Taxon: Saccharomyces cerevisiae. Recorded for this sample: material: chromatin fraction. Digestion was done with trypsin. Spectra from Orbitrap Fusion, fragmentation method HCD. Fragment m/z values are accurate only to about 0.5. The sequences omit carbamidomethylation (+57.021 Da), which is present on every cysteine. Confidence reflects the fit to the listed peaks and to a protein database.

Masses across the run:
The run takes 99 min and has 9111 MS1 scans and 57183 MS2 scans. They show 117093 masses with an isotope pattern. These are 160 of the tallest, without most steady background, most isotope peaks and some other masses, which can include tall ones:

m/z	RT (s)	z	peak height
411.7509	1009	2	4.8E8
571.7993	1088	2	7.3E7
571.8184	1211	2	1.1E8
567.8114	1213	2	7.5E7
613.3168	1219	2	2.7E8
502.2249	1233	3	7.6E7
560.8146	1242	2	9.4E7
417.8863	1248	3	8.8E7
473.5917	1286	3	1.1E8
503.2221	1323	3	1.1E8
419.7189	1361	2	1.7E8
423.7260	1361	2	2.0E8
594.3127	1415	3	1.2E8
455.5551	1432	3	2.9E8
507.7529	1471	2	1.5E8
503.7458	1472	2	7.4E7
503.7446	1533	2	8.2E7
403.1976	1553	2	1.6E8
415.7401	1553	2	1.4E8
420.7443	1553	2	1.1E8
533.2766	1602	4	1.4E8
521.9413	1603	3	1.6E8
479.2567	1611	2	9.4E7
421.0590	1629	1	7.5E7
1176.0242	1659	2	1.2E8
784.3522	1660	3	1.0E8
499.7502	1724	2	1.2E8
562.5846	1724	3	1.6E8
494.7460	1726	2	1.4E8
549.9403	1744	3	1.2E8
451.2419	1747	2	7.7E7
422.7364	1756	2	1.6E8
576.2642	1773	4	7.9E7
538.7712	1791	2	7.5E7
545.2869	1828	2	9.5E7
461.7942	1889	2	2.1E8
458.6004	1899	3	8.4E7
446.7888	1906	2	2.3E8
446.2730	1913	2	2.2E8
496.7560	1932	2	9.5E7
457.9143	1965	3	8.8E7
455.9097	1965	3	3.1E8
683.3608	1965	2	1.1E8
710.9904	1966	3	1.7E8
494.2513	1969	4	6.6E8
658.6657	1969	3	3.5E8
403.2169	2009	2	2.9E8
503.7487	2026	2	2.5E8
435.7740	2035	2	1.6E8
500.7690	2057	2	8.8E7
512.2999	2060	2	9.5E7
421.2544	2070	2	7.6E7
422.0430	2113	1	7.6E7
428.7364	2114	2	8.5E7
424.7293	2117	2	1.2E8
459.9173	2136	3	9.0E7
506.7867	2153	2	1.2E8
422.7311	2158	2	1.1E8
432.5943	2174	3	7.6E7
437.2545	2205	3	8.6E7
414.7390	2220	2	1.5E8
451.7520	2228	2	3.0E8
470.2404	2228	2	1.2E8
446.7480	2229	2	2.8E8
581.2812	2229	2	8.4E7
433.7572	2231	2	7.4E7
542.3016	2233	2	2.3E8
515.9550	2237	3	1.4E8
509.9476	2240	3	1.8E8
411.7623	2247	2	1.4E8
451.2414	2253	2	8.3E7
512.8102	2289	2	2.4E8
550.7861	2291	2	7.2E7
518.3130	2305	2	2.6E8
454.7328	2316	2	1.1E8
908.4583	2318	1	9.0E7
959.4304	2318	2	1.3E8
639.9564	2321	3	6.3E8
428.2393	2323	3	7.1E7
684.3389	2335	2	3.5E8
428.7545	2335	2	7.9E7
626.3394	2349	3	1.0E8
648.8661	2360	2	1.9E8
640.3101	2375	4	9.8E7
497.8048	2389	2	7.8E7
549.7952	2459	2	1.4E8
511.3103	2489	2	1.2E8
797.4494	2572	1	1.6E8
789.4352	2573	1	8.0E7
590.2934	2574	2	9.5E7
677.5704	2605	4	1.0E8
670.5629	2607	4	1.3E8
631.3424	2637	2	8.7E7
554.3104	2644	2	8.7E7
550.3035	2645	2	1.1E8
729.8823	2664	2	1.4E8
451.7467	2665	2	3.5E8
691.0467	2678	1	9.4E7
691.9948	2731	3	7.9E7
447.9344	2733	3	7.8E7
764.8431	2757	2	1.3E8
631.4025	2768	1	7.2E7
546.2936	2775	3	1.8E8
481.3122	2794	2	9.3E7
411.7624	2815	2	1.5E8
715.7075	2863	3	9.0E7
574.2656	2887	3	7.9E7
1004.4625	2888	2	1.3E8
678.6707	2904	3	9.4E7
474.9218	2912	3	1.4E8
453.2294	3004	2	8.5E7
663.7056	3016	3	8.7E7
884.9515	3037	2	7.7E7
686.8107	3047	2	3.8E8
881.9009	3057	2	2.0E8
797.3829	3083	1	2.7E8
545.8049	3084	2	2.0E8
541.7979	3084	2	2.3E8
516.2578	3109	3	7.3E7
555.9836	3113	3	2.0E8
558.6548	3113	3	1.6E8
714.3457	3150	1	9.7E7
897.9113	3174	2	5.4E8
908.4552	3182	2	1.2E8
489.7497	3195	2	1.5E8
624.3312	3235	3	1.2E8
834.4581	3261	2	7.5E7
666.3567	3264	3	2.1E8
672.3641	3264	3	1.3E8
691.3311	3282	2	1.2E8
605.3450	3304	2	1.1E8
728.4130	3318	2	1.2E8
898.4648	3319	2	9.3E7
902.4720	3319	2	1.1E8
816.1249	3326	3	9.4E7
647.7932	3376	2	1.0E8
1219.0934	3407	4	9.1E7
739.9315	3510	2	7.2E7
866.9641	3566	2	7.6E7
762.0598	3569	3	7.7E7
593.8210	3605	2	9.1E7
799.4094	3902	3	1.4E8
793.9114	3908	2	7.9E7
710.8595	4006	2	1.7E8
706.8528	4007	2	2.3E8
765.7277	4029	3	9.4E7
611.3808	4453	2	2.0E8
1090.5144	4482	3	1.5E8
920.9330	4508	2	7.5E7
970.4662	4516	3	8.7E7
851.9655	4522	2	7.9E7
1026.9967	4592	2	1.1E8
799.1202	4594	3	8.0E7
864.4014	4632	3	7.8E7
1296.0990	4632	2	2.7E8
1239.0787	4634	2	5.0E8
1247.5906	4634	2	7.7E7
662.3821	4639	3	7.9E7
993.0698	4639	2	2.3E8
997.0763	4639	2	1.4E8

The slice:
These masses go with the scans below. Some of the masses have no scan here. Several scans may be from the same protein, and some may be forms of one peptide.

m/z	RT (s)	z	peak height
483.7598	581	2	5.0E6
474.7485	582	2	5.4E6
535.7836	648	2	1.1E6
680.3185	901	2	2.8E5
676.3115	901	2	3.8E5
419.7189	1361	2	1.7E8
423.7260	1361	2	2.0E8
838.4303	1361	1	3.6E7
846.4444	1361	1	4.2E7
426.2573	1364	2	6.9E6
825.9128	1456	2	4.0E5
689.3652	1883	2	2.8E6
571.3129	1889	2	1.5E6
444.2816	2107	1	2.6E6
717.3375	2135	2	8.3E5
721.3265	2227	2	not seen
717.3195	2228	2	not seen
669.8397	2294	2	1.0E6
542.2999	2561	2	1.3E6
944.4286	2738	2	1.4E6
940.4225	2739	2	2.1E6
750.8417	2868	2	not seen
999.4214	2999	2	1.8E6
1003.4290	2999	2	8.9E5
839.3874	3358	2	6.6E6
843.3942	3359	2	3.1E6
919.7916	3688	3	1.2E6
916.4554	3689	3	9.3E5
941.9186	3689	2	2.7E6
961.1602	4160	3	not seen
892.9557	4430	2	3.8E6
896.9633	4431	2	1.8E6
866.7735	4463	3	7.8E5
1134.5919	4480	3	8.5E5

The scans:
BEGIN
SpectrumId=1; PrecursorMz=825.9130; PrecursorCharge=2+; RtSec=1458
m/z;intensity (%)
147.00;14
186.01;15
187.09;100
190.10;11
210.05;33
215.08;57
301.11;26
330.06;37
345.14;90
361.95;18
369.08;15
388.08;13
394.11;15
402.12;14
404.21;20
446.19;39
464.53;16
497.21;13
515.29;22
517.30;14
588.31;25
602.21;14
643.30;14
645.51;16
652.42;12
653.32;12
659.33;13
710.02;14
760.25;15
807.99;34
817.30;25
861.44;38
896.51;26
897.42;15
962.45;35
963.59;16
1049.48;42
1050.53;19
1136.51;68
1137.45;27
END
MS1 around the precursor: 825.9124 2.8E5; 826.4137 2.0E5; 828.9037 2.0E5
Best candidate: TLDGQSSTTTAAATPTK
Chance of being right: 99%
From: Small ribosomal subunit protein uS2m (MRP4, P32902)
Fragment annotation: 147.00 y(1), 187.09 a(2), 215.08 b(2), 330.06 b(3), 345.14 y(3), 369.08 b(4)-H2O, 446.19 y(4), 497.21 b(5)-H2O, 515.29 b(5), 517.30 y(5), 588.31 y(6), 602.21 b(6), 652.42 y(14)-H2O^2+, 659.33 y(7), 710.02 y(15)-H2O^2+, 760.25 y(8), 861.44 y(9), 962.45 y(10), 963.59 y(10) isotope, 1049.48 y(11), 1050.53 y(11) isotope, 1136.51 y(12), 1137.45 y(12) isotope

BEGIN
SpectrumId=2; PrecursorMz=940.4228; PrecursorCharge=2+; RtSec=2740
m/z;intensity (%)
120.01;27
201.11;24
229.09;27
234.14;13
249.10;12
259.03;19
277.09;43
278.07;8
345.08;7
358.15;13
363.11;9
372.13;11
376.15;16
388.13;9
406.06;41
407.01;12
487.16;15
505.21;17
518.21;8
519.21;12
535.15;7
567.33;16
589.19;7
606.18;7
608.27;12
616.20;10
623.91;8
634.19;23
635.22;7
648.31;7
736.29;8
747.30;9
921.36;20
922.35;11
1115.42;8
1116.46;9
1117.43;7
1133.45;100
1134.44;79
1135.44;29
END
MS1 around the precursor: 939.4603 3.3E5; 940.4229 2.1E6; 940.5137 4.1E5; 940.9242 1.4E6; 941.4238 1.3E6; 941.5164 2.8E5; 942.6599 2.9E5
Best candidate: EVFEELPDGQQNMESK
Chance of being right: 99%
From: 27S pre-rRNA (guanosine(2922)-2'-O)-methyltransferase (SPB1, P25582)
Fragment annotation: 120.01 imm. F, 201.11 a(2), 229.09 b(2), 234.14 y(2), 345.08 y(3)-H2O, 358.15 b(3)-H2O, 363.11 y(3), 376.15 b(3), 487.16 b(4)-H2O, 505.21 b(4), 519.21 y(9)^2+, 567.33 y(10)^2+, 606.18 a(5), 608.27 y(5), 616.20 b(5)-H2O, 623.91 y(11)^2+, 634.19 b(5), 635.22 b(5) isotope, 736.29 y(6), 747.30 b(6), 921.36 y(8), 922.35 y(8) isotope, 1115.42 y(10)-H2O, 1116.46 y(10)-NH3 or a(10), 1133.45 y(10), 1134.44 y(10) isotope

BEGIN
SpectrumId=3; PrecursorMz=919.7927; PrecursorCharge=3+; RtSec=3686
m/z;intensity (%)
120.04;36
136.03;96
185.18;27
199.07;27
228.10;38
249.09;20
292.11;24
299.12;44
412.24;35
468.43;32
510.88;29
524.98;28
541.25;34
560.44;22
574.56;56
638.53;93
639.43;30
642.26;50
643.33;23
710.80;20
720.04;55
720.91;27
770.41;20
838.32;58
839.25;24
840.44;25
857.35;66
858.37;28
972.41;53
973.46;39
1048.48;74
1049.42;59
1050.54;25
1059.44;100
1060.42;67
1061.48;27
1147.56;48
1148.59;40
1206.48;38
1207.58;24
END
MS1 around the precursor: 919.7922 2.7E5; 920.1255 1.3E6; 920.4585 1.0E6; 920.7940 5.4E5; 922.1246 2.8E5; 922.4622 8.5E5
Best candidate: IIEEHDTPLVQYIFSDSQTEINR[Label:13C(6)15N(4)]
Chance of being right: 99%
From: Fatty aldehyde dehydrogenase HFD1 (HFD1, Q04458)
Fragment annotation: 120.04 imm. F, 136.03 imm. Y, 185.18 y(1), 199.07 a(2), 299.12 y(2), 412.24 y(3), 468.43 b(8)^2+, 524.98 b(9)^2+, 541.25 y(4), 574.56 b(10)^2+, 638.53 b(11)^2+, 642.26 y(5), 643.33 y(5) isotope, 710.80 b(12)-H2O^2+, 720.04 b(12)^2+, 770.41 y(6), 838.32 b(7), 839.25 b(7) isotope, 840.44 y(7)-NH3, 857.35 y(7), 858.37 y(7) isotope, 972.41 y(8), 973.46 y(8) isotope, 1048.48 b(9), 1049.42 b(9) isotope, 1059.44 y(9), 1060.42 y(9) isotope, 1147.56 b(10), 1148.59 b(10) isotope, 1206.48 y(10), 1207.58 y(10) isotope

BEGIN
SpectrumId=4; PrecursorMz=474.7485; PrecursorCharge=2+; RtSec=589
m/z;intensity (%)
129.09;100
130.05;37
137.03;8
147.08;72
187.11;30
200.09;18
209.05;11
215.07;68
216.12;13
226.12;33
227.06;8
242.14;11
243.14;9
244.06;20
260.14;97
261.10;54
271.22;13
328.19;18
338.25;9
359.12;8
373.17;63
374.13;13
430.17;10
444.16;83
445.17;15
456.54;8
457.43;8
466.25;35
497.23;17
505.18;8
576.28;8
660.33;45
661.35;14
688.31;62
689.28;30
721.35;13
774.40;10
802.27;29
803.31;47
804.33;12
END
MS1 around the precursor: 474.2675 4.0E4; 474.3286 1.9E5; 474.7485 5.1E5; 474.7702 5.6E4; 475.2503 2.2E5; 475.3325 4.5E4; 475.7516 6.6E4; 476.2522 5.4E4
Best candidate: RTDAPFNK
Chance of being right: 99%
From: Large ribosomal subunit protein eL18B (RPL18B, P0CX50)
Fragment annotation: 129.09 a(1), 147.08 y(1), 244.06 y(2)-NH3, 271.22 b(5)^2+, 373.17 b(3), 374.13 b(3) isotope, 444.16 b(4), 445.17 b(4) isotope, 505.18 y(4), 576.28 y(5), 688.31 b(6), 689.28 b(6) isotope, 774.40 a(7) or y(7)-H2O, 802.27 b(7)

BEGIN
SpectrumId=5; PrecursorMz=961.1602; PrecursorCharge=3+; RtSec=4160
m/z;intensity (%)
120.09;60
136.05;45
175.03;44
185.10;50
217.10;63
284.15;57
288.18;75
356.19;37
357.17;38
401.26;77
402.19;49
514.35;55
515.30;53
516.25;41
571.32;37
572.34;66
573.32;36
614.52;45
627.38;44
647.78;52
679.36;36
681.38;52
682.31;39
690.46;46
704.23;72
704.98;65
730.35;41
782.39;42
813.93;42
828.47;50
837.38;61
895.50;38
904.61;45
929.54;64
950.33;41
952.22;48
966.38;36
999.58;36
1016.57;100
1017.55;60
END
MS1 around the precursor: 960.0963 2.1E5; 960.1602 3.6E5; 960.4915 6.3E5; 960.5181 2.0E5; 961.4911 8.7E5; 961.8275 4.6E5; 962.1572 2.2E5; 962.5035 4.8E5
Best candidate: GDNHISNVLDDNLLESESTNSLLLLR
Chance of being right: 99%
From: Triacylglycerol lipase 4 (TGL4, P36165)
Fragment annotation: 175.03 y(1), 288.18 y(2), 401.26 y(3), 514.35 y(4), 627.38 y(5), 647.78 b(12)^2+, 704.23 b(13)^2+, 828.47 y(7), 837.38 b(8), 929.54 y(8), 966.38 y(17)^2+, 1016.57 y(9), 1017.55 y(9) isotope

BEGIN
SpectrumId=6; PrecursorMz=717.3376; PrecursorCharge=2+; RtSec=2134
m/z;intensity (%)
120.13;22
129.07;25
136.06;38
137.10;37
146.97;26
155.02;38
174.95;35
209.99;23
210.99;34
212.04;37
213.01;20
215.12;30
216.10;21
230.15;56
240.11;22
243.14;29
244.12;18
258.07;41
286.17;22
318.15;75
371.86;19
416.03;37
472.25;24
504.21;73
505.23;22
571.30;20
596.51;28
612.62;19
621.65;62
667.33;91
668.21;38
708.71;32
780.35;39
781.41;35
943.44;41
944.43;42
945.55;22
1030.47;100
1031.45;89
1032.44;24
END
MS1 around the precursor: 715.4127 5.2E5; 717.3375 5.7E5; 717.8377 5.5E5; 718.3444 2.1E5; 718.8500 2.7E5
Best candidate: SSTQSYIYGEYK[Label:13C(6)15N(2)]
Chance of being right: 99%
From: Small ribosomal subunit protein uS2m (MRP4, P32902)
Fragment annotation: 136.06 imm. Y, 146.97 a(2), 155.02 y(1), 174.95 b(2), 258.07 b(3)-H2O, 318.15 y(2), 472.25 y(7)^2+, 504.21 y(4), 505.23 y(4) isotope, 667.33 y(5), 668.21 y(5) isotope, 780.35 y(6), 943.44 y(7), 1030.47 y(8)

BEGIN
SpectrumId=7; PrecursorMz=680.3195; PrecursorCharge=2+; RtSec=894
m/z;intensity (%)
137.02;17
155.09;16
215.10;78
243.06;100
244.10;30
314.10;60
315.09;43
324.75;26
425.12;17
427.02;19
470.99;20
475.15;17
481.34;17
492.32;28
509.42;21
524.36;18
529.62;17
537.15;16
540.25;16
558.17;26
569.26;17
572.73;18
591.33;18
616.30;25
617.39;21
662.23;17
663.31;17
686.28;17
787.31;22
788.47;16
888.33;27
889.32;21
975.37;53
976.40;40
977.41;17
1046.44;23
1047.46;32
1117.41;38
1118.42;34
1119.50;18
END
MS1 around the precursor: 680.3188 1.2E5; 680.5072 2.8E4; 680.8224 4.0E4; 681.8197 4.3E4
Best candidate: IEAASTTQDQCK[Label:13C(6)15N(2)]
Chance of being right: 99%
From: DNA-directed RNA polymerases I, II, and III subunit RPABC3 (RPB8, P20436)
Fragment annotation: 137.02 y(1)-H2O, 155.09 y(1), 215.10 a(2), 243.06 b(2), 314.10 b(3), 425.12 y(3)-H2O, 540.25 y(4)-H2O, 558.17 y(4), 686.28 y(5), 787.31 y(6), 888.33 y(7), 975.37 y(8), 976.40 y(8) isotope, 1046.44 y(9), 1117.41 y(10)

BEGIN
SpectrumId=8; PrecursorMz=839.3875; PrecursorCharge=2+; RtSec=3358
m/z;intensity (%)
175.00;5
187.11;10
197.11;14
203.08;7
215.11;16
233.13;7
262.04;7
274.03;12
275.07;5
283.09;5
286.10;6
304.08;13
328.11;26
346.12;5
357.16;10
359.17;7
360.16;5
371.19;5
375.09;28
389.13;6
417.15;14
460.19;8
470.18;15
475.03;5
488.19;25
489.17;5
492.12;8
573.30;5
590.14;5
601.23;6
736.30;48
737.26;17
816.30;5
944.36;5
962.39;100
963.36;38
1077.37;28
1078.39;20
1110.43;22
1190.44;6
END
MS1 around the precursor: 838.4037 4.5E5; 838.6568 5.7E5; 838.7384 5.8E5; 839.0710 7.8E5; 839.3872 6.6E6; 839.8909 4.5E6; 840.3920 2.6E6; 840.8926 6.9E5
Best candidate: ITMAAIDPEPFDDDK
Chance of being right: 99%
From: FK506-binding protein 4 (FPR4, Q06205)
Fragment annotation: 187.11 a(2), 197.11 b(2)-H2O, 215.11 b(2), 262.04 y(2), 328.11 b(3)-H2O, 346.12 b(3), 359.17 y(3)-H2O, 389.13 a(4), 417.15 b(4), 460.19 a(5), 470.18 b(5)-H2O, 475.03 y(4)-NH3, 488.19 b(5), 489.17 b(5) isotope, 492.12 y(4), 573.30 a(6), 601.23 b(6), 736.30 y(6), 737.26 y(6) isotope, 944.36 y(8)-H2O, 962.39 y(8), 963.36 y(8) isotope, 1077.37 y(9), 1078.39 y(9) isotope, 1190.44 y(10)

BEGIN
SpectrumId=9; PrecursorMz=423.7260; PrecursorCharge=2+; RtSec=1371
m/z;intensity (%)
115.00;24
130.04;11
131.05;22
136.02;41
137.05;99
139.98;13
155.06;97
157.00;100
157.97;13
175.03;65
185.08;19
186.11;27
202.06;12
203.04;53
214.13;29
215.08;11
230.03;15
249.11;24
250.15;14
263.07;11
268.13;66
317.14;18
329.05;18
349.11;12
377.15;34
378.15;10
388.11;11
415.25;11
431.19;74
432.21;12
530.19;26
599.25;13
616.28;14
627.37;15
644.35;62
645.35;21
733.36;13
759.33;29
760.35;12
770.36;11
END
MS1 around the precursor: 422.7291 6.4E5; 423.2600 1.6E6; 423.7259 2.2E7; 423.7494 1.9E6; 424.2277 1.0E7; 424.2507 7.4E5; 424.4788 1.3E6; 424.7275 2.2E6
Best candidate: SDNVYLK[Label:13C(6)15N(2)]
Chance of being right: 99%
From: Large ribosomal subunit protein eL18B (RPL18B, P0CX50)
Fragment annotation: 136.02 imm. Y, 137.05 y(1)-H2O, 155.06 y(1), 175.03 a(2), 185.08 b(2)-H2O, 203.04 b(2), 268.13 y(2), 317.14 b(3), 388.11 a(4), 431.19 y(3), 432.21 y(3) isotope, 530.19 y(4), 644.35 y(5), 645.35 y(5) isotope, 759.33 y(6), 760.35 y(6) isotope

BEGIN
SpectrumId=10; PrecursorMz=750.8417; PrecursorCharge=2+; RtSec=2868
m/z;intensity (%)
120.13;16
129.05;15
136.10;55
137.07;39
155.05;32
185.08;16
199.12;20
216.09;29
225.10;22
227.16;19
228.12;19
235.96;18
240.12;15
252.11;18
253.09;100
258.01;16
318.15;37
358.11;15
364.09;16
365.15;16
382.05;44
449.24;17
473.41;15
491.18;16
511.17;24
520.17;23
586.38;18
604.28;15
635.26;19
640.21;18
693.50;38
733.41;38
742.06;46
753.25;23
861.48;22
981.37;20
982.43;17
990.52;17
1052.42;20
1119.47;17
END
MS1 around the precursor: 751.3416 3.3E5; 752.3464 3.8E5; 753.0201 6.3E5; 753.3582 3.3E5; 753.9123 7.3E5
Best candidate: DHEEELIDAMYK[Label:13C(6)15N(2)]
Chance of being right: 99%
From: Fatty aldehyde dehydrogenase HFD1 (HFD1, Q04458)
Fragment annotation: 136.10 imm. Y, 155.05 y(1), 225.10 a(2), 253.09 b(2), 318.15 y(2), 364.09 b(3)-H2O, 382.05 b(3), 449.24 y(3), 491.18 b(8)^2+, 511.17 b(4), 520.17 y(4), 635.26 y(5), 640.21 b(5), 693.50 y(11)^2+, 742.06 prec-H2O^2+, 753.25 b(6), 861.48 y(7), 981.37 b(8), 990.52 y(8), 1052.42 b(9), 1119.47 y(9)

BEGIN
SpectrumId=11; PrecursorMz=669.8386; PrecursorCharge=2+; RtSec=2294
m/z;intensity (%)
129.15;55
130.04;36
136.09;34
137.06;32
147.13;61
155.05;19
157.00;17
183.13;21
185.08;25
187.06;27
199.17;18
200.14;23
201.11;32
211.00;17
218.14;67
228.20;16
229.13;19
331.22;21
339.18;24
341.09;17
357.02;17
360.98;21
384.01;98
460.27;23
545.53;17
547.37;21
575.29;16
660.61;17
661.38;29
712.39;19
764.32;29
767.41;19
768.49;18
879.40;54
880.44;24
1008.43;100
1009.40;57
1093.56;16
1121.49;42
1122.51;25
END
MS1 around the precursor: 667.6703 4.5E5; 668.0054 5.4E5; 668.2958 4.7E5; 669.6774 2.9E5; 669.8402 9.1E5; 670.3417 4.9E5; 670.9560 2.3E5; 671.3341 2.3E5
Best candidate: RMIFTDDELAK
Chance of being right: 99%
From: 27S pre-rRNA (guanosine(2922)-2'-O)-methyltransferase (SPB1, P25582)
Fragment annotation: 129.15 a(1), 147.13 y(1), 200.14 y(2)-H2O, 201.11 y(2)-NH3, 218.14 y(2), 331.22 y(3), 460.27 y(4), 575.29 y(5), 764.32 b(6), 879.40 b(7), 880.44 b(7) isotope, 1008.43 b(8), 1009.40 b(8) isotope, 1093.56 a(9), 1121.49 b(9), 1122.51 b(9) isotope

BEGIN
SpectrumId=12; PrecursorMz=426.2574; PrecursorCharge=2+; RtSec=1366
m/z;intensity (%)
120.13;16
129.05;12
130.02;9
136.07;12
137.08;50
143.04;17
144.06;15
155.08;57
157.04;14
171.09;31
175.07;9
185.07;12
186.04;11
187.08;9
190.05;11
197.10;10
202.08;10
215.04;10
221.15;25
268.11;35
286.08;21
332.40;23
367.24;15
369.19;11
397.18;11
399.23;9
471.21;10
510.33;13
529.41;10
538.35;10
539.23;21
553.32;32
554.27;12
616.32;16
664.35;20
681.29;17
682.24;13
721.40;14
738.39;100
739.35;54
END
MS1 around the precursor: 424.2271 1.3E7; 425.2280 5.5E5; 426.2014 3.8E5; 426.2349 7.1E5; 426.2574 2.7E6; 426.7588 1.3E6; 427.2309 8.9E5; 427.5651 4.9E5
Best candidate: LGQGEVIK[Label:13C(6)15N(2)]
Chance of being right: 99%
From: FK506-binding protein 4 (FPR4, Q06205)
Fragment annotation: 137.08 y(1)-H2O, 143.04 a(2), 155.08 y(1), 171.09 b(2), 268.11 y(2), 367.24 y(3), 553.32 y(5), 554.27 y(5) isotope, 664.35 y(6)-NH3, 681.29 y(6), 721.40 y(7)-NH3, 738.39 y(7), 739.35 y(7) isotope

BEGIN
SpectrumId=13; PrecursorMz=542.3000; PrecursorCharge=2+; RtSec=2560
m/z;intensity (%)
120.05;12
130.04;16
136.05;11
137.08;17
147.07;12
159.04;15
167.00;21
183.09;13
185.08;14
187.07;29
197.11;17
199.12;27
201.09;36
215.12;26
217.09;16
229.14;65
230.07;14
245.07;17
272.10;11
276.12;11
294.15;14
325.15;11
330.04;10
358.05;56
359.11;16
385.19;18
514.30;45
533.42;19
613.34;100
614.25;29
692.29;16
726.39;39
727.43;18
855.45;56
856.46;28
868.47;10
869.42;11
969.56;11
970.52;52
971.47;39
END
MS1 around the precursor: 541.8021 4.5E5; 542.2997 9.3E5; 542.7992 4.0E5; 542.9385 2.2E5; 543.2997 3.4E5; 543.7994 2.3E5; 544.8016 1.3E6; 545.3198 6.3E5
Best candidate: IDEIVEISR[Label:13C(6)15N(4)]
Chance of being right: 99%
From: Fatty aldehyde dehydrogenase HFD1 (HFD1, Q04458)
Fragment annotation: 167.00 y(1)-H2O, 185.08 y(1), 201.09 a(2), 229.14 b(2), 272.10 y(2), 330.04 a(3), 358.05 b(3), 359.11 b(3) isotope, 385.19 y(3), 514.30 y(4), 533.42 prec-H2O^2+, 613.34 y(5), 614.25 y(5) isotope, 726.39 y(6), 727.43 y(6) isotope, 855.45 y(7), 856.46 y(7) isotope, 970.52 y(8), 971.47 y(8) isotope

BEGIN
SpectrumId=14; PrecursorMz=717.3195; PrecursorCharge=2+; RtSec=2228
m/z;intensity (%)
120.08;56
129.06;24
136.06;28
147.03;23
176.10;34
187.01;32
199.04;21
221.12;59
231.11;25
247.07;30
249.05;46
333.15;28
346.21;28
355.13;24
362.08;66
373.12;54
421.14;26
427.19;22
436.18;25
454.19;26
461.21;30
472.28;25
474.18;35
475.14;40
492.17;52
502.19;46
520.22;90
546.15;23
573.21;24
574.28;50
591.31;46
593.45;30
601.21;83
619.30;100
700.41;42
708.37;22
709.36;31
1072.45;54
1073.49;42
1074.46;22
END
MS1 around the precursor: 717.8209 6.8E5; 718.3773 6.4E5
Best candidate: FTIDENDHEWK
Chance of being right: 90%
From: 27S pre-rRNA (guanosine(2922)-2'-O)-methyltransferase (SPB1, P25582)
Fragment annotation: 129.06 y(1)-H2O, 147.03 y(1), 221.12 a(2), 231.11 b(2)-H2O, 249.05 b(2), 333.15 y(2), 362.08 b(3), 593.45 y(9)^2+, 708.37 prec-H2O^2+, 1072.45 y(8), 1073.49 y(8) isotope

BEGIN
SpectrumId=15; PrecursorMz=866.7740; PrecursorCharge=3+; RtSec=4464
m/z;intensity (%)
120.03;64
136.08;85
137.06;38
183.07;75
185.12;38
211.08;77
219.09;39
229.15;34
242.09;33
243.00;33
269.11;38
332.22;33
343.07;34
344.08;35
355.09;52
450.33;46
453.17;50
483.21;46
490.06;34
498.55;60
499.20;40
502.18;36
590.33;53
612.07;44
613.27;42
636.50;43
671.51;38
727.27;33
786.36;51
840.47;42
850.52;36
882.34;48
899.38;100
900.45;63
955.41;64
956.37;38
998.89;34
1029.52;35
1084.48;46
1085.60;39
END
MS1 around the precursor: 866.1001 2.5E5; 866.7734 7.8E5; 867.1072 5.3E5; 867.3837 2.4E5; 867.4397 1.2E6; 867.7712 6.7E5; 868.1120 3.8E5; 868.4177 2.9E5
Best candidate: QENFAPVLPIIEYEDLDETINK[Label:13C(6)15N(2)]
Chance of being right: 99%
From: Fatty aldehyde dehydrogenase HFD1 (HFD1, Q04458)
Fragment annotation: 120.03 imm. F, 136.08 imm. Y, 269.11 y(2), 344.08 a(3), 483.21 y(4), 590.33 b(5), 612.07 b(11)^2+, 727.27 y(6), 786.36 b(7), 840.47 y(7), 850.52 y(14)^2+, 899.38 b(8), 900.45 b(8) isotope, 955.41 y(8), 956.37 y(8) isotope, 1084.48 y(9), 1085.60 y(9) isotope

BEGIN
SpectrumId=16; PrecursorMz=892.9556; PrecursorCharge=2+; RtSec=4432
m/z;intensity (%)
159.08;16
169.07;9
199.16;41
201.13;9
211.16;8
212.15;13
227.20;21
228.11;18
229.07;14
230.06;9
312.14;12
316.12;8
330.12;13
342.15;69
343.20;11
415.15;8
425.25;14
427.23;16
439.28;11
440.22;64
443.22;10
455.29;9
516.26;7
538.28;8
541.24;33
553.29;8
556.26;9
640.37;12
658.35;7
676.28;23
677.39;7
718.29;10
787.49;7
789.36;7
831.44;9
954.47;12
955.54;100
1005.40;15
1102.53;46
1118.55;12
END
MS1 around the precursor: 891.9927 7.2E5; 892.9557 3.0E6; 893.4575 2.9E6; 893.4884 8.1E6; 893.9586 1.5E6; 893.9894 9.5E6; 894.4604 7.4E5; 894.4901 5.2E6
Best candidate: INWGPVLTDLPMWDK
Chance of being right: 90%
From: Acyl-CoA desaturase 1 (OLE1, P21147)
Fragment annotation: 159.08 imm. W, 211.16 b(2)-NH3, 443.22 a(4), 658.35 y(5)-H2O, 676.28 y(5), 677.39 y(5) isotope, 789.36 y(6), 1005.40 y(8), 1118.55 y(9)

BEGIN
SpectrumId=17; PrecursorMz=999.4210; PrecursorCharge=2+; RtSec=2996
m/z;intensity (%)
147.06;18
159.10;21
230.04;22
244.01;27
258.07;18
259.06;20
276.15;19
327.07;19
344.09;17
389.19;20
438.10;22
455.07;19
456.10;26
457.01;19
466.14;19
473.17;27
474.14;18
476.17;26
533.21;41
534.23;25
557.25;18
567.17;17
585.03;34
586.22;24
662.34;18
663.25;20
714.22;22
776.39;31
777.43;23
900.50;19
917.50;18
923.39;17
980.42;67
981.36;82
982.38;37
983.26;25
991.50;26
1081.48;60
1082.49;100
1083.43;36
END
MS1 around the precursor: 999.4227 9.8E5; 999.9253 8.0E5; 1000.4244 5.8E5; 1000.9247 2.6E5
Best candidate: GGDNEEEWTGFNEGSLEK
Chance of being right: 99%
From: 27S pre-rRNA (guanosine(2922)-2'-O)-methyltransferase (SPB1, P25582)
Fragment annotation: 147.06 y(1), 159.10 imm. W, 230.04 b(3), 258.07 y(2)-H2O, 259.06 y(2)-NH3, 276.15 y(2), 327.07 b(4)-NH3, 344.09 b(4), 389.19 y(3), 455.07 b(5)-H2O, 456.10 b(5)-NH3, 473.17 b(5), 476.17 y(4), 533.21 y(5), 662.34 y(6), 714.22 b(7)-NH3, 776.39 y(7), 923.39 y(8), 980.42 y(9), 1081.48 y(10)

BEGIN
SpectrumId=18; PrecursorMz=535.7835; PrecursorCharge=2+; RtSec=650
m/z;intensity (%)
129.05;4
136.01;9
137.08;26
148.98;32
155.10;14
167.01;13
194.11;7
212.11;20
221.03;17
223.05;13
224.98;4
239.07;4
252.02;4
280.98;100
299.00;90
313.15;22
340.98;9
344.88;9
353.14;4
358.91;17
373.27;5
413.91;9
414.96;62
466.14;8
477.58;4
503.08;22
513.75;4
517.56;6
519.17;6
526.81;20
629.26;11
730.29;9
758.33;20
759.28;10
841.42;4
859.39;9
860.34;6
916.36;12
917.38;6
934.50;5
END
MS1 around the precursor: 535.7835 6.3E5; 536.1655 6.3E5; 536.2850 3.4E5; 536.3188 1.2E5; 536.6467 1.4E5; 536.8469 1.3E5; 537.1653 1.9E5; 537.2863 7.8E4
Best candidate: R[Label:13C(6)15N(4)]GEIYETGK[Label:13C(6)15N(2)]
Chance of being right: 99%
From: Acyl-CoA desaturase 1 (OLE1, P21147)
Fragment annotation: 136.01 imm. Y, 137.08 y(1)-H2O, 155.10 y(1), 194.11 y(2)-H2O, 212.11 y(2), 313.15 y(3), 353.14 b(3), 466.14 b(4), 526.81 prec-H2O^2+, 629.26 b(5), 730.29 a(6), 758.33 b(6), 759.28 b(6) isotope, 841.42 b(7)-H2O, 859.39 b(7), 860.34 b(7) isotope, 916.36 b(8), 917.38 b(8) isotope

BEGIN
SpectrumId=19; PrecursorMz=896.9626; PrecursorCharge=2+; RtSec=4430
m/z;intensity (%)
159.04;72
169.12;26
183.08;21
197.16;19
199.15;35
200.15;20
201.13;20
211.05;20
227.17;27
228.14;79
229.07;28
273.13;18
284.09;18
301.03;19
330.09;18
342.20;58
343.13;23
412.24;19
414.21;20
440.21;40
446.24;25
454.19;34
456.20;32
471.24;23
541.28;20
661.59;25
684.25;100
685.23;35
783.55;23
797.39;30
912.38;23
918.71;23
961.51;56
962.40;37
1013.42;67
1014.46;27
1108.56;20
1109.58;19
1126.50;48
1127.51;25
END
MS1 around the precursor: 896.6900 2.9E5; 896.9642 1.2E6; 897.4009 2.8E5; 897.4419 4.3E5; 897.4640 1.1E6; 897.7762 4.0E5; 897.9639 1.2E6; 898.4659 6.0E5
Against scan 16, this peptide measures about 8.01 Da heavier. Shifted by that mass: scan 16's y(5) to 684.25, y(6) to 797.39, y(8) to 1013.42, y(9) to 1126.50.
Best candidate: INWGPVLTDLPMWDK[Label:13C(6)15N(2)]
Chance of being right: 99%
From: Acyl-CoA desaturase 1 (OLE1, P21147)
Fragment annotation: 159.04 imm. W, 211.05 b(2)-NH3, 228.14 b(2), 414.21 b(3), 454.19 b(4)-NH3, 456.20 y(3), 471.24 b(4), 684.25 y(5), 685.23 y(5) isotope, 783.55 y(13)^2+, 797.39 y(6), 912.38 y(7), 1013.42 y(8), 1014.46 y(8) isotope, 1108.56 y(9)-H2O, 1126.50 y(9), 1127.51 y(9) isotope

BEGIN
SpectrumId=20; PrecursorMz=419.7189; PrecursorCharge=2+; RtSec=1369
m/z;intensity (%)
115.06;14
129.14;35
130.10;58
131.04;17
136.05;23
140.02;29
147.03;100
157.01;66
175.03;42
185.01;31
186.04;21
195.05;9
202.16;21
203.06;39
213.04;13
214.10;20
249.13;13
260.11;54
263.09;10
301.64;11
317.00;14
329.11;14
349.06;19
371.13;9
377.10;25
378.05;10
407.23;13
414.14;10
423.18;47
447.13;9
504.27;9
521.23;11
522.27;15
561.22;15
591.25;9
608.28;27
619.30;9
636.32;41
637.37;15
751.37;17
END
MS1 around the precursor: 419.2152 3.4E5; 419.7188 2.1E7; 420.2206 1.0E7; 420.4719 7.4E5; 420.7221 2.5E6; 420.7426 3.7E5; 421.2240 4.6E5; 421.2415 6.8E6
Relative to scan 9, this peptide measures about 8.01 Da lighter. Recurring here: scan 9's b(2) and b(3). Moved by the same mass: scan 9's y(1) to 147.03, y(2) to 260.11, y(3) to 423.18, y(4) to 522.27, y(5) to 636.32.
Best candidate: SDNVYLK
Chance of being right: 99%
From: Large ribosomal subunit protein eL18B (RPL18B, P0CX50)
Fragment annotation: 129.14 y(1)-H2O, 136.05 imm. Y, 147.03 y(1), 175.03 a(2), 185.01 b(2)-H2O, 203.06 b(2), 260.11 y(2), 317.00 b(3), 423.18 y(3), 522.27 y(4), 561.22 b(5)-H2O, 619.30 y(5)-NH3, 636.32 y(5), 637.37 y(5) isotope, 751.37 y(6)

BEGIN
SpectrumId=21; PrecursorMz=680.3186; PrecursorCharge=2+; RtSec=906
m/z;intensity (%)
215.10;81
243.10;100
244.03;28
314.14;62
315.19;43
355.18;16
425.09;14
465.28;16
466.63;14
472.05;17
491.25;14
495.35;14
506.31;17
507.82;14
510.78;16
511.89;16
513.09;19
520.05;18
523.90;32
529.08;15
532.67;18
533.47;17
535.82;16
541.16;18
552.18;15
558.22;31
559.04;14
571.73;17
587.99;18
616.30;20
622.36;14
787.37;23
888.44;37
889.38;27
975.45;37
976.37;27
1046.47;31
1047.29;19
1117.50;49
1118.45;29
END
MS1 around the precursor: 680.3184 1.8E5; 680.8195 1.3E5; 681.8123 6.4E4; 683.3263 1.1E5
The same precursor as scan 7 and at about the same time. Shared peaks include that scan's b(2), b(3), y(4), y(6), y(7), y(8), y(9) and y(10).
Best candidate: IEAASTTQDQCK[Label:13C(6)15N(2)]
Chance of being right: 99%
From: DNA-directed RNA polymerases I, II, and III subunit RPABC3 (RPB8, P20436)
Fragment annotation: 215.10 a(2), 243.10 b(2), 314.14 b(3), 315.19 y(2), 523.90 y(9)^2+, 541.16 y(4)-NH3, 558.22 y(4), 559.04 y(4) isotope, 787.37 y(6), 888.44 y(7), 889.38 y(7) isotope, 975.45 y(8), 976.37 y(8) isotope, 1046.47 y(9), 1047.29 y(9) isotope, 1117.50 y(10), 1118.45 y(10) isotope

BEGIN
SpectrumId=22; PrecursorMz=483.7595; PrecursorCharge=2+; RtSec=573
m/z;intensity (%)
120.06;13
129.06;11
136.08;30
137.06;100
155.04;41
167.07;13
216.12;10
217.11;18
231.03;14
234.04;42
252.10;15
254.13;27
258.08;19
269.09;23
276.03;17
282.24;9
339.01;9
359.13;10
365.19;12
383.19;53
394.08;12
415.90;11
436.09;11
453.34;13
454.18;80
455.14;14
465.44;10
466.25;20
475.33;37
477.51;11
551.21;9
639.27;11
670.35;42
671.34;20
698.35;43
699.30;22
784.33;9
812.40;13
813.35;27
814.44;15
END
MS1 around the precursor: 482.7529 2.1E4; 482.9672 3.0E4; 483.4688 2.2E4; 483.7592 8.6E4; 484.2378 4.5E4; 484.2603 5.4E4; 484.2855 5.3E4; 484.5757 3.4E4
Best candidate: R[Label:13C(6)15N(4)]TDAPFNK[Label:13C(6)15N(2)]
Chance of being right: 99%
From: Large ribosomal subunit protein eL18B (RPL18B, P0CX50)
Fragment annotation: 120.06 imm. F, 137.06 y(1)-H2O, 155.04 y(1), 252.10 y(2)-NH3, 269.09 y(2), 365.19 b(3)-H2O, 383.19 b(3), 436.09 b(4)-H2O, 454.18 b(4), 455.14 b(4) isotope, 551.21 b(5), 698.35 b(6), 699.30 y(6), 784.33 a(7), 812.40 b(7)

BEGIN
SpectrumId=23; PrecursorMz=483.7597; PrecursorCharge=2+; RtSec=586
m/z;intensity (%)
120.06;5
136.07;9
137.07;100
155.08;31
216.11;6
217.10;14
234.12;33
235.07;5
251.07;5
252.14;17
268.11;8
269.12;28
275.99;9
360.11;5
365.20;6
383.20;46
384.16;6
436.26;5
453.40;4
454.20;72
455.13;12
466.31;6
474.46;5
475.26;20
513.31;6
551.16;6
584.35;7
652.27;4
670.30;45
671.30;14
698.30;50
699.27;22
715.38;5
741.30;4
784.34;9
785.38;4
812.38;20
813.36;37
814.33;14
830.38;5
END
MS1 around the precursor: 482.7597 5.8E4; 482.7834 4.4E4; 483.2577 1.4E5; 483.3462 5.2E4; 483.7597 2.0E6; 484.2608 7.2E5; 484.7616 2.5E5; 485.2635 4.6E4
The same precursor as scan 22 and at about the same time. Shared peaks include that scan's b(3), b(4), b(5), b(6), b(7), y(1) and y(2).
Best candidate: R[Label:13C(6)15N(4)]TDAPFNK[Label:13C(6)15N(2)]
Chance of being right: 99%
From: Large ribosomal subunit protein eL18B (RPL18B, P0CX50)
Fragment annotation: 120.06 imm. F, 137.07 y(1)-H2O, 155.08 y(1), 251.07 b(2)-NH3, 252.14 y(2)-NH3, 268.11 b(2), 269.12 y(2), 365.20 b(3)-H2O, 383.20 b(3), 384.16 b(3) isotope, 436.26 b(4)-H2O, 454.20 b(4), 455.13 b(4) isotope, 513.31 y(4), 551.16 b(5), 584.35 y(5), 698.30 b(6), 784.34 a(7), 812.38 b(7)

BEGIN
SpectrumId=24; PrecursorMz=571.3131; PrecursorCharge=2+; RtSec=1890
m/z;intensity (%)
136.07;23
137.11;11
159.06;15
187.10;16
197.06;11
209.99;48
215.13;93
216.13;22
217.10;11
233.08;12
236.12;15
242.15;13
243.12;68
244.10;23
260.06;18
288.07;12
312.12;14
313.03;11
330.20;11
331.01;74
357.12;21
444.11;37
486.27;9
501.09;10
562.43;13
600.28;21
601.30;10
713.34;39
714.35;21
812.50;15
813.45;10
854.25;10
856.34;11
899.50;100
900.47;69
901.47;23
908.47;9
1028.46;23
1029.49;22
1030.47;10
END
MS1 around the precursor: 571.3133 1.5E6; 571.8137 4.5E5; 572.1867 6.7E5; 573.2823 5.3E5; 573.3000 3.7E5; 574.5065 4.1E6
Best candidate: IESVLNETTK[Label:13C(6)15N(2)]
Chance of being right: 99%
From: Fatty aldehyde dehydrogenase HFD1 (HFD1, Q04458)
Fragment annotation: 215.13 a(2), 243.12 b(2), 312.12 b(3)-H2O, 330.20 b(3), 357.12 y(3), 486.27 y(4), 562.43 prec-H2O^2+, 600.28 y(5), 601.30 y(5) isotope, 713.34 y(6), 714.35 y(6) isotope, 812.50 y(7), 813.45 y(7) isotope, 899.50 y(8), 900.47 y(8) isotope, 1028.46 y(9)

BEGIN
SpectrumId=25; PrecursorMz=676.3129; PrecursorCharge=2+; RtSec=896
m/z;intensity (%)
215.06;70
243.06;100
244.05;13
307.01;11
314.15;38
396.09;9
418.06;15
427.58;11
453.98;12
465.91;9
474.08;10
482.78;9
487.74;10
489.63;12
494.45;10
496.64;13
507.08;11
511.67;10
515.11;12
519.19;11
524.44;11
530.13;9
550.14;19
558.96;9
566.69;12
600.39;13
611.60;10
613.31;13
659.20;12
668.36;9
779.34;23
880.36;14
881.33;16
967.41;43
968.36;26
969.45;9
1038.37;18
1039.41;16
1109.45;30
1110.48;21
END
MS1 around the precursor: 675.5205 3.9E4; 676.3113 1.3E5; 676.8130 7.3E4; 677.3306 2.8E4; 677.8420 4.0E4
Against scan 21, the neutral mass is about 8.01 Da lighter. Shared peaks include scan 21's b(2) and b(3). Shifted by that mass: scan 21's y(2) to 307.01, y(4) to 550.14, y(6) to 779.34, y(7) to 880.36, y(8) to 967.41.
Best candidate: IEAASTTQDQCK
Chance of being right: 99%
From: DNA-directed RNA polymerases I, II, and III subunit RPABC3 (RPB8, P20436)
Fragment annotation: 215.06 a(2), 243.06 b(2), 307.01 y(2), 314.15 b(3), 418.06 y(3)-NH3, 550.14 y(4), 779.34 y(6), 880.36 y(7), 967.41 y(8), 968.36 y(8) isotope, 1038.37 y(9), 1109.45 y(10), 1110.48 y(10) isotope

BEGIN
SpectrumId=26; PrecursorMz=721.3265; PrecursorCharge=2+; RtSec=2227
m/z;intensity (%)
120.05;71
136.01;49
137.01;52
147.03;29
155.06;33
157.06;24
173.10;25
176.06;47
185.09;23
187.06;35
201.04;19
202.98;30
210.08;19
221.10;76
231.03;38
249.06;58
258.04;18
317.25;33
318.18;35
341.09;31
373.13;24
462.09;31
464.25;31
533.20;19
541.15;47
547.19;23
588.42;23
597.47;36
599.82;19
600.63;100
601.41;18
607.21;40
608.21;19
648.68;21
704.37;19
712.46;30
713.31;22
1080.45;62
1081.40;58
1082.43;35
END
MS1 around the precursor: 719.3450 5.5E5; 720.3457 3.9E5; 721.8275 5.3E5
Relative to scan 14, the neutral mass is about 8.01 Da heavier. Recurring here: that scan's b(2). Shifted by that mass, divided by the ion's charge: scan 14's y(1) to 155.06, y(2) to 341.09, y(8) to 1080.45, y(9)^2+ to 597.47.
Best candidate: FTIDENDHEWK[Label:13C(6)15N(2)]
Chance of being right: 99%
From: 27S pre-rRNA (guanosine(2922)-2'-O)-methyltransferase (SPB1, P25582)
Fragment annotation: 137.01 y(1)-H2O, 155.06 y(1), 221.10 a(2), 231.03 b(2)-H2O, 249.06 b(2), 341.09 y(2), 541.15 y(8)^2+, 588.42 y(9)-H2O^2+, 597.47 y(9)^2+, 607.21 y(4), 608.21 y(4) isotope, 704.37 y(5)-H2O, 712.46 prec-H2O^2+, 1080.45 y(8)

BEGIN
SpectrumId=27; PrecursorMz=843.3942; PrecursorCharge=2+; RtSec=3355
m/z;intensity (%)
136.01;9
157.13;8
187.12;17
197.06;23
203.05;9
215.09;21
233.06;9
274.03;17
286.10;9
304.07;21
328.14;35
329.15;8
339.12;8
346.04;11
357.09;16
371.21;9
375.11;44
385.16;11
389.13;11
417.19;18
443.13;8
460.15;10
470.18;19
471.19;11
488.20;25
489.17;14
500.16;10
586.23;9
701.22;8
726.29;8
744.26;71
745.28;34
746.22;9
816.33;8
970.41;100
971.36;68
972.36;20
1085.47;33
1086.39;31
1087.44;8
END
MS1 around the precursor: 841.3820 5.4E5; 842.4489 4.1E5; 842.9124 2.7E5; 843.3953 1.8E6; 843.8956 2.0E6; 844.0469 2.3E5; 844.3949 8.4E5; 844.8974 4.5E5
Compared with scan 8, the neutral mass is about 8.01 Da heavier. Shared peaks include that scan's b(2), b(3), b(4) and b(5). Moved by the same mass: scan 8's y(4) to 500.16, y(6) to 744.26, y(8) to 970.41, y(9) to 1085.47.
Best candidate: ITMAAIDPEPFDDDK[Label:13C(6)15N(2)]
Chance of being right: 99%
From: FK506-binding protein 4 (FPR4, Q06205)
Fragment annotation: 187.12 a(2), 197.06 b(2)-H2O, 215.09 b(2), 328.14 b(3)-H2O, 346.04 b(3), 385.16 y(3), 389.13 a(4), 417.19 b(4), 460.15 a(5), 470.18 b(5)-H2O, 488.20 b(5), 500.16 y(4), 726.29 y(6)-H2O, 744.26 y(6), 745.28 y(6) isotope, 970.41 y(8), 971.36 y(8) isotope, 1085.47 y(9)

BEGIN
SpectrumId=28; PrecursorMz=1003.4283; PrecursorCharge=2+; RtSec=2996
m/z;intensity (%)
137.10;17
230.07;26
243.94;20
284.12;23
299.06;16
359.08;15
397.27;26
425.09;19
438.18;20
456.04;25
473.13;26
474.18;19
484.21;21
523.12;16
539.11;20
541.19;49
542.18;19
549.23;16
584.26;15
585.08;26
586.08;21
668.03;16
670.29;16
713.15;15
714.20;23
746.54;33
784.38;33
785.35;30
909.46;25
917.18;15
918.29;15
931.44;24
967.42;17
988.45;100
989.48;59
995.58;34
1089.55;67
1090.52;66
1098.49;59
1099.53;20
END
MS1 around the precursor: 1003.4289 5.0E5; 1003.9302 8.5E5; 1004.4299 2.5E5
Relative to scan 17, the neutral mass is about 8.01 Da heavier. Shared peaks include that scan's b(3) and b(5). Moved by the same mass: scan 17's y(2) to 284.12, y(3) to 397.27, y(4) to 484.21, y(5) to 541.19, y(6) to 670.29.
Best candidate: GGDNEEEWTGFNEGSLEK[Label:13C(6)15N(2)]
Chance of being right: 99%
From: 27S pre-rRNA (guanosine(2922)-2'-O)-methyltransferase (SPB1, P25582)
Fragment annotation: 137.10 y(1)-H2O, 230.07 b(3), 284.12 y(2), 397.27 y(3), 456.04 b(5)-NH3, 473.13 b(5), 484.21 y(4), 541.19 y(5), 542.18 y(5) isotope, 584.26 b(6)-H2O, 585.08 b(6)-NH3, 670.29 y(6), 713.15 b(7)-H2O, 714.20 b(7)-NH3, 784.38 y(7), 917.18 b(8), 931.44 y(8), 988.45 y(9), 989.48 y(9) isotope, 1089.55 y(10)

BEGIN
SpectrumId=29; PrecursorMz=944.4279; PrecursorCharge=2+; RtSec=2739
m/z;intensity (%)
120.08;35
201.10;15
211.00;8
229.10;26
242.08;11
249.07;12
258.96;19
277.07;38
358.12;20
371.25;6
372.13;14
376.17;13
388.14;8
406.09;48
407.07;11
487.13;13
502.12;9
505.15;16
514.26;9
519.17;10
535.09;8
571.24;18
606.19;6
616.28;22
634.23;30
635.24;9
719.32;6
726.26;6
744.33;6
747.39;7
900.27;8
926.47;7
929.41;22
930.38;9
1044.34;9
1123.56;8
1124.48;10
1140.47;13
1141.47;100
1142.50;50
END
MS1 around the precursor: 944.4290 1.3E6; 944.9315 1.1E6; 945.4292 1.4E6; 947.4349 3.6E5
Compared with scan 2, the neutral mass is about 8.01 Da heavier. Recurring here: scan 2's b(2), b(3), b(4), b(5) and b(6). Moved by the same mass: that scan's y(2) to 242.08, y(3) to 371.25, y(6) to 744.33, y(8) to 929.41, y(10) to 1141.47.
Best candidate: EVFEELPDGQQNMESK[Label:13C(6)15N(2)]
Chance of being right: 99%
From: 27S pre-rRNA (guanosine(2922)-2'-O)-methyltransferase (SPB1, P25582)
Fragment annotation: 120.08 imm. F, 201.10 a(2), 211.00 b(2)-H2O, 229.10 b(2), 242.08 y(2), 358.12 b(3)-H2O, 371.25 y(3), 376.17 b(3), 487.13 b(4)-H2O, 502.12 y(4), 505.15 b(4), 571.24 y(10)^2+, 606.19 a(5), 616.28 y(5) or b(5)-H2O, 634.23 b(5), 635.24 b(5) isotope, 719.32 a(6), 726.26 y(6)-H2O, 744.33 y(6), 747.39 b(6), 929.41 y(8), 930.38 y(8) isotope, 1044.34 y(9), 1124.48 y(10)-NH3, 1141.47 y(10), 1142.50 y(10) isotope

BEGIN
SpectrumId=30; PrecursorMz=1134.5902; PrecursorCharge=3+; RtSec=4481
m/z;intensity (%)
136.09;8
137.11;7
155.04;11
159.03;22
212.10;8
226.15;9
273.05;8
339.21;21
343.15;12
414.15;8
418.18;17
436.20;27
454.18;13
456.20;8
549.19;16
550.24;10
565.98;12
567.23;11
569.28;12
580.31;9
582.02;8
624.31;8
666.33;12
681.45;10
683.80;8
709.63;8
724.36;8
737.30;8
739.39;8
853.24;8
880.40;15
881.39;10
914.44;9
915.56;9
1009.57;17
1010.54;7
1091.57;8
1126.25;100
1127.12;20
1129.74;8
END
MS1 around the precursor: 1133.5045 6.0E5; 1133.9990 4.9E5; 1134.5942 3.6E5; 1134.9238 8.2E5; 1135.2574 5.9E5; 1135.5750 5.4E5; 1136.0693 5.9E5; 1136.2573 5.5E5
Best candidate: ADTVLHDGAPNVGLGWVQDAFTQSQLTLQALK[Label:13C(6)15N(2)]
Chance of being right: 90%
From: 27S pre-rRNA (guanosine(2922)-2'-O)-methyltransferase (SPB1, P25582)
Fragment annotation: 155.04 y(1), 159.03 imm. W, 339.21 y(3), 569.28 y(10)^2+, 580.31 y(5), 624.31 b(13)^2+, 681.45 y(6), 709.63 b(15)^2+, 724.36 a(7), 880.40 b(9), 881.39 b(9) isotope, 1009.57 y(9), 1010.54 y(9) isotope, 1091.57 b(11)

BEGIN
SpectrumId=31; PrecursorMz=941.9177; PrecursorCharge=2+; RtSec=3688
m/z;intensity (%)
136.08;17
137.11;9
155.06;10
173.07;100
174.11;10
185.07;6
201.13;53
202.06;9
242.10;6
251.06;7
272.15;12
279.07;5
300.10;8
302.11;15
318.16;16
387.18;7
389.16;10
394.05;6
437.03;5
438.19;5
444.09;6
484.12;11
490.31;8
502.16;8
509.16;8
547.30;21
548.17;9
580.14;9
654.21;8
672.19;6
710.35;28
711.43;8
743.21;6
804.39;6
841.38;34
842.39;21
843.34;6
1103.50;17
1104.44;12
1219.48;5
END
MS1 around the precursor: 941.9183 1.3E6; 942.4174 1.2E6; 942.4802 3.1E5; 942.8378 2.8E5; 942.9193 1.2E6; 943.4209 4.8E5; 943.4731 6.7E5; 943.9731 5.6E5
Best candidate: SLADDYDYVMYGTAYK[Label:13C(6)15N(2)]
Chance of being right: 99%
From: DNA-directed RNA polymerases I, II, and III subunit RPABC3 (RPB8, P20436)
Fragment annotation: 136.08 imm. Y, 155.06 y(1), 173.07 a(2), 201.13 b(2), 272.15 b(3), 300.10 y(2)-H2O, 318.16 y(2), 387.18 b(4), 389.16 y(3), 484.12 b(5)-H2O, 490.31 y(4), 502.16 b(5), 547.30 y(5), 548.17 y(5) isotope, 710.35 y(6), 711.43 y(6) isotope, 841.38 y(7), 842.39 y(7) isotope, 1103.50 y(9), 1104.44 y(9) isotope

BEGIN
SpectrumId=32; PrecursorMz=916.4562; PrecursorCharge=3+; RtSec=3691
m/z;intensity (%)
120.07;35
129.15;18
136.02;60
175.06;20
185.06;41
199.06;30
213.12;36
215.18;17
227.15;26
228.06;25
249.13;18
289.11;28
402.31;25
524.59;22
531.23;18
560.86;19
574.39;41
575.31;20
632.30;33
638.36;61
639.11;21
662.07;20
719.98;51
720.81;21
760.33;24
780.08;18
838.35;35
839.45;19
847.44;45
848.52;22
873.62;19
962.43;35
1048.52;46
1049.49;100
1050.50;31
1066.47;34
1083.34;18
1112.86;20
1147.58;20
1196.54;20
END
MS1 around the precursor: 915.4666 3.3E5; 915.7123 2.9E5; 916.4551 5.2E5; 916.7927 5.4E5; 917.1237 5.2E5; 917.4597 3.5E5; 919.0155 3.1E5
Relative to scan 3, this peptide measures about 10.01 Da lighter. Shared peaks include scan 3's b(7), b(9), b(10), b(10)^2+, b(11)^2+ and b(12)^2+. Shifted by that mass: that scan's y(1) to 175.06, y(2) to 289.11, y(3) to 402.31, y(4) to 531.23, y(5) to 632.30.
Best candidate: IIEEHDTPLVQYIFSDSQTEINR
Chance of being right: 99%
From: Fatty aldehyde dehydrogenase HFD1 (HFD1, Q04458)
Fragment annotation: 120.07 imm. F, 136.02 imm. Y, 175.06 y(1), 227.15 b(2), 289.11 y(2), 402.31 y(3), 531.23 y(4), 574.39 b(10)^2+, 632.30 y(5), 638.36 b(11)^2+, 719.98 b(12)^2+, 760.33 y(6), 838.35 b(7), 839.45 b(7) isotope, 847.44 y(7), 848.52 y(7) isotope, 962.43 y(8), 1048.52 b(9), 1049.49 y(9), 1050.50 y(9) isotope, 1147.58 b(10), 1196.54 y(10)

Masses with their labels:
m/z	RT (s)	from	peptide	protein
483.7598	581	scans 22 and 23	R[Label:13C(6)15N(4)]TDAPFNK[Label:13C(6)15N(2)]	RPL18B
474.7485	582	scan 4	RTDAPFNK	RPL18B
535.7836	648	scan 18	R[Label:13C(6)15N(4)]GEIYETGK[Label:13C(6)15N(2)]	OLE1
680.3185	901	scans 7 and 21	IEAASTTQDQCK[Label:13C(6)15N(2)]	RPB8
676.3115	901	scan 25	IEAASTTQDQCK	RPB8
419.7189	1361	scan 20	SDNVYLK	RPL18B
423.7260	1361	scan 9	SDNVYLK[Label:13C(6)15N(2)]	RPL18B
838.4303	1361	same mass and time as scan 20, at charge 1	SDNVYLK	RPL18B
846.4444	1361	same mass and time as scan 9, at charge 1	SDNVYLK[Label:13C(6)15N(2)]	RPL18B
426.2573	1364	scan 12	LGQGEVIK[Label:13C(6)15N(2)]	FPR4
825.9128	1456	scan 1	TLDGQSSTTTAAATPTK	MRP4
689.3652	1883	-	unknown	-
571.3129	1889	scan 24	IESVLNETTK[Label:13C(6)15N(2)]	HFD1
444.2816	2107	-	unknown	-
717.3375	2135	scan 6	SSTQSYIYGEYK[Label:13C(6)15N(2)]	MRP4
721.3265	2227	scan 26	FTIDENDHEWK[Label:13C(6)15N(2)]	SPB1
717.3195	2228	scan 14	FTIDENDHEWK	SPB1
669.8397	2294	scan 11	RMIFTDDELAK	SPB1
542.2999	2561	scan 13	IDEIVEISR[Label:13C(6)15N(4)]	HFD1
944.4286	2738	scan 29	EVFEELPDGQQNMESK[Label:13C(6)15N(2)]	SPB1
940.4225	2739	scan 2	EVFEELPDGQQNMESK	SPB1
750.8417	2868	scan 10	DHEEELIDAMYK[Label:13C(6)15N(2)]	HFD1
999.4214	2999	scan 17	GGDNEEEWTGFNEGSLEK	SPB1
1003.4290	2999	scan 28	GGDNEEEWTGFNEGSLEK[Label:13C(6)15N(2)]	SPB1
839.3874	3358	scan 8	ITMAAIDPEPFDDDK	FPR4
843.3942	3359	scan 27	ITMAAIDPEPFDDDK[Label:13C(6)15N(2)]	FPR4
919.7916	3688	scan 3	IIEEHDTPLVQYIFSDSQTEINR[Label:13C(6)15N(4)]	HFD1
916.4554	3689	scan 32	IIEEHDTPLVQYIFSDSQTEINR	HFD1
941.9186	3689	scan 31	SLADDYDYVMYGTAYK[Label:13C(6)15N(2)]	RPB8
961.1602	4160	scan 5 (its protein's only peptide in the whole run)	GDNHISNVLDDNLLESESTNSLLLLR	TGL4 (rests on one peptide)
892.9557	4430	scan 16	INWGPVLTDLPMWDK	OLE1
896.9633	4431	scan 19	INWGPVLTDLPMWDK[Label:13C(6)15N(2)]	OLE1
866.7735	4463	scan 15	QENFAPVLPIIEYEDLDETINK[Label:13C(6)15N(2)]	HFD1
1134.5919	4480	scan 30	ADTVLHDGAPNVGLGWVQDAFTQSQLTLQALK[Label:13C(6)15N(2)]	SPB1

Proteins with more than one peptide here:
- Scans 1 and 6: 2 peptides of Small ribosomal subunit protein uS2m (MRP4, P32902). These scans cover residues 111-127 and 204-215 of its 394 residues.
- Scans 2, 11, 14, 17, 26, 28, 29 and 30: 5 peptides of 27S pre-rRNA (guanosine(2922)-2'-O)-methyltransferase (SPB1, P25582). These scans cover residues 113-144, 217-232, 278-288, 428-438 and 491-508 of its 841 residues.
- Scans 3, 10, 13, 15, 24 and 32: 5 peptides of Fatty aldehyde dehydrogenase HFD1 (HFD1, Q04458). These scans cover residues 17-25, 62-73, 80-89 and 368-412 of its 532 residues.
- Scans 4, 9, 20, 22 and 23: 2 peptides of Large ribosomal subunit protein eL18B (RPL18B, P0CX50). These scans cover residues 21-27 and 39-46 of its 186 residues.
- Scans 7, 21, 25 and 31: 2 peptides of DNA-directed RNA polymerases I, II, and III subunit RPABC3 (RPB8, P20436). These scans cover residues 26-37 and 88-103 of its 146 residues.
- Scans 8, 12 and 27: 2 peptides of FK506-binding protein 4 (FPR4, Q06205). These scans cover residues 33-47 and 336-343 of its 392 residues.
- Scans 16, 18 and 19: 2 peptides of Acyl-CoA desaturase 1 (OLE1, P21147). These scans cover residues 400-414 and 500-508 of its 510 residues.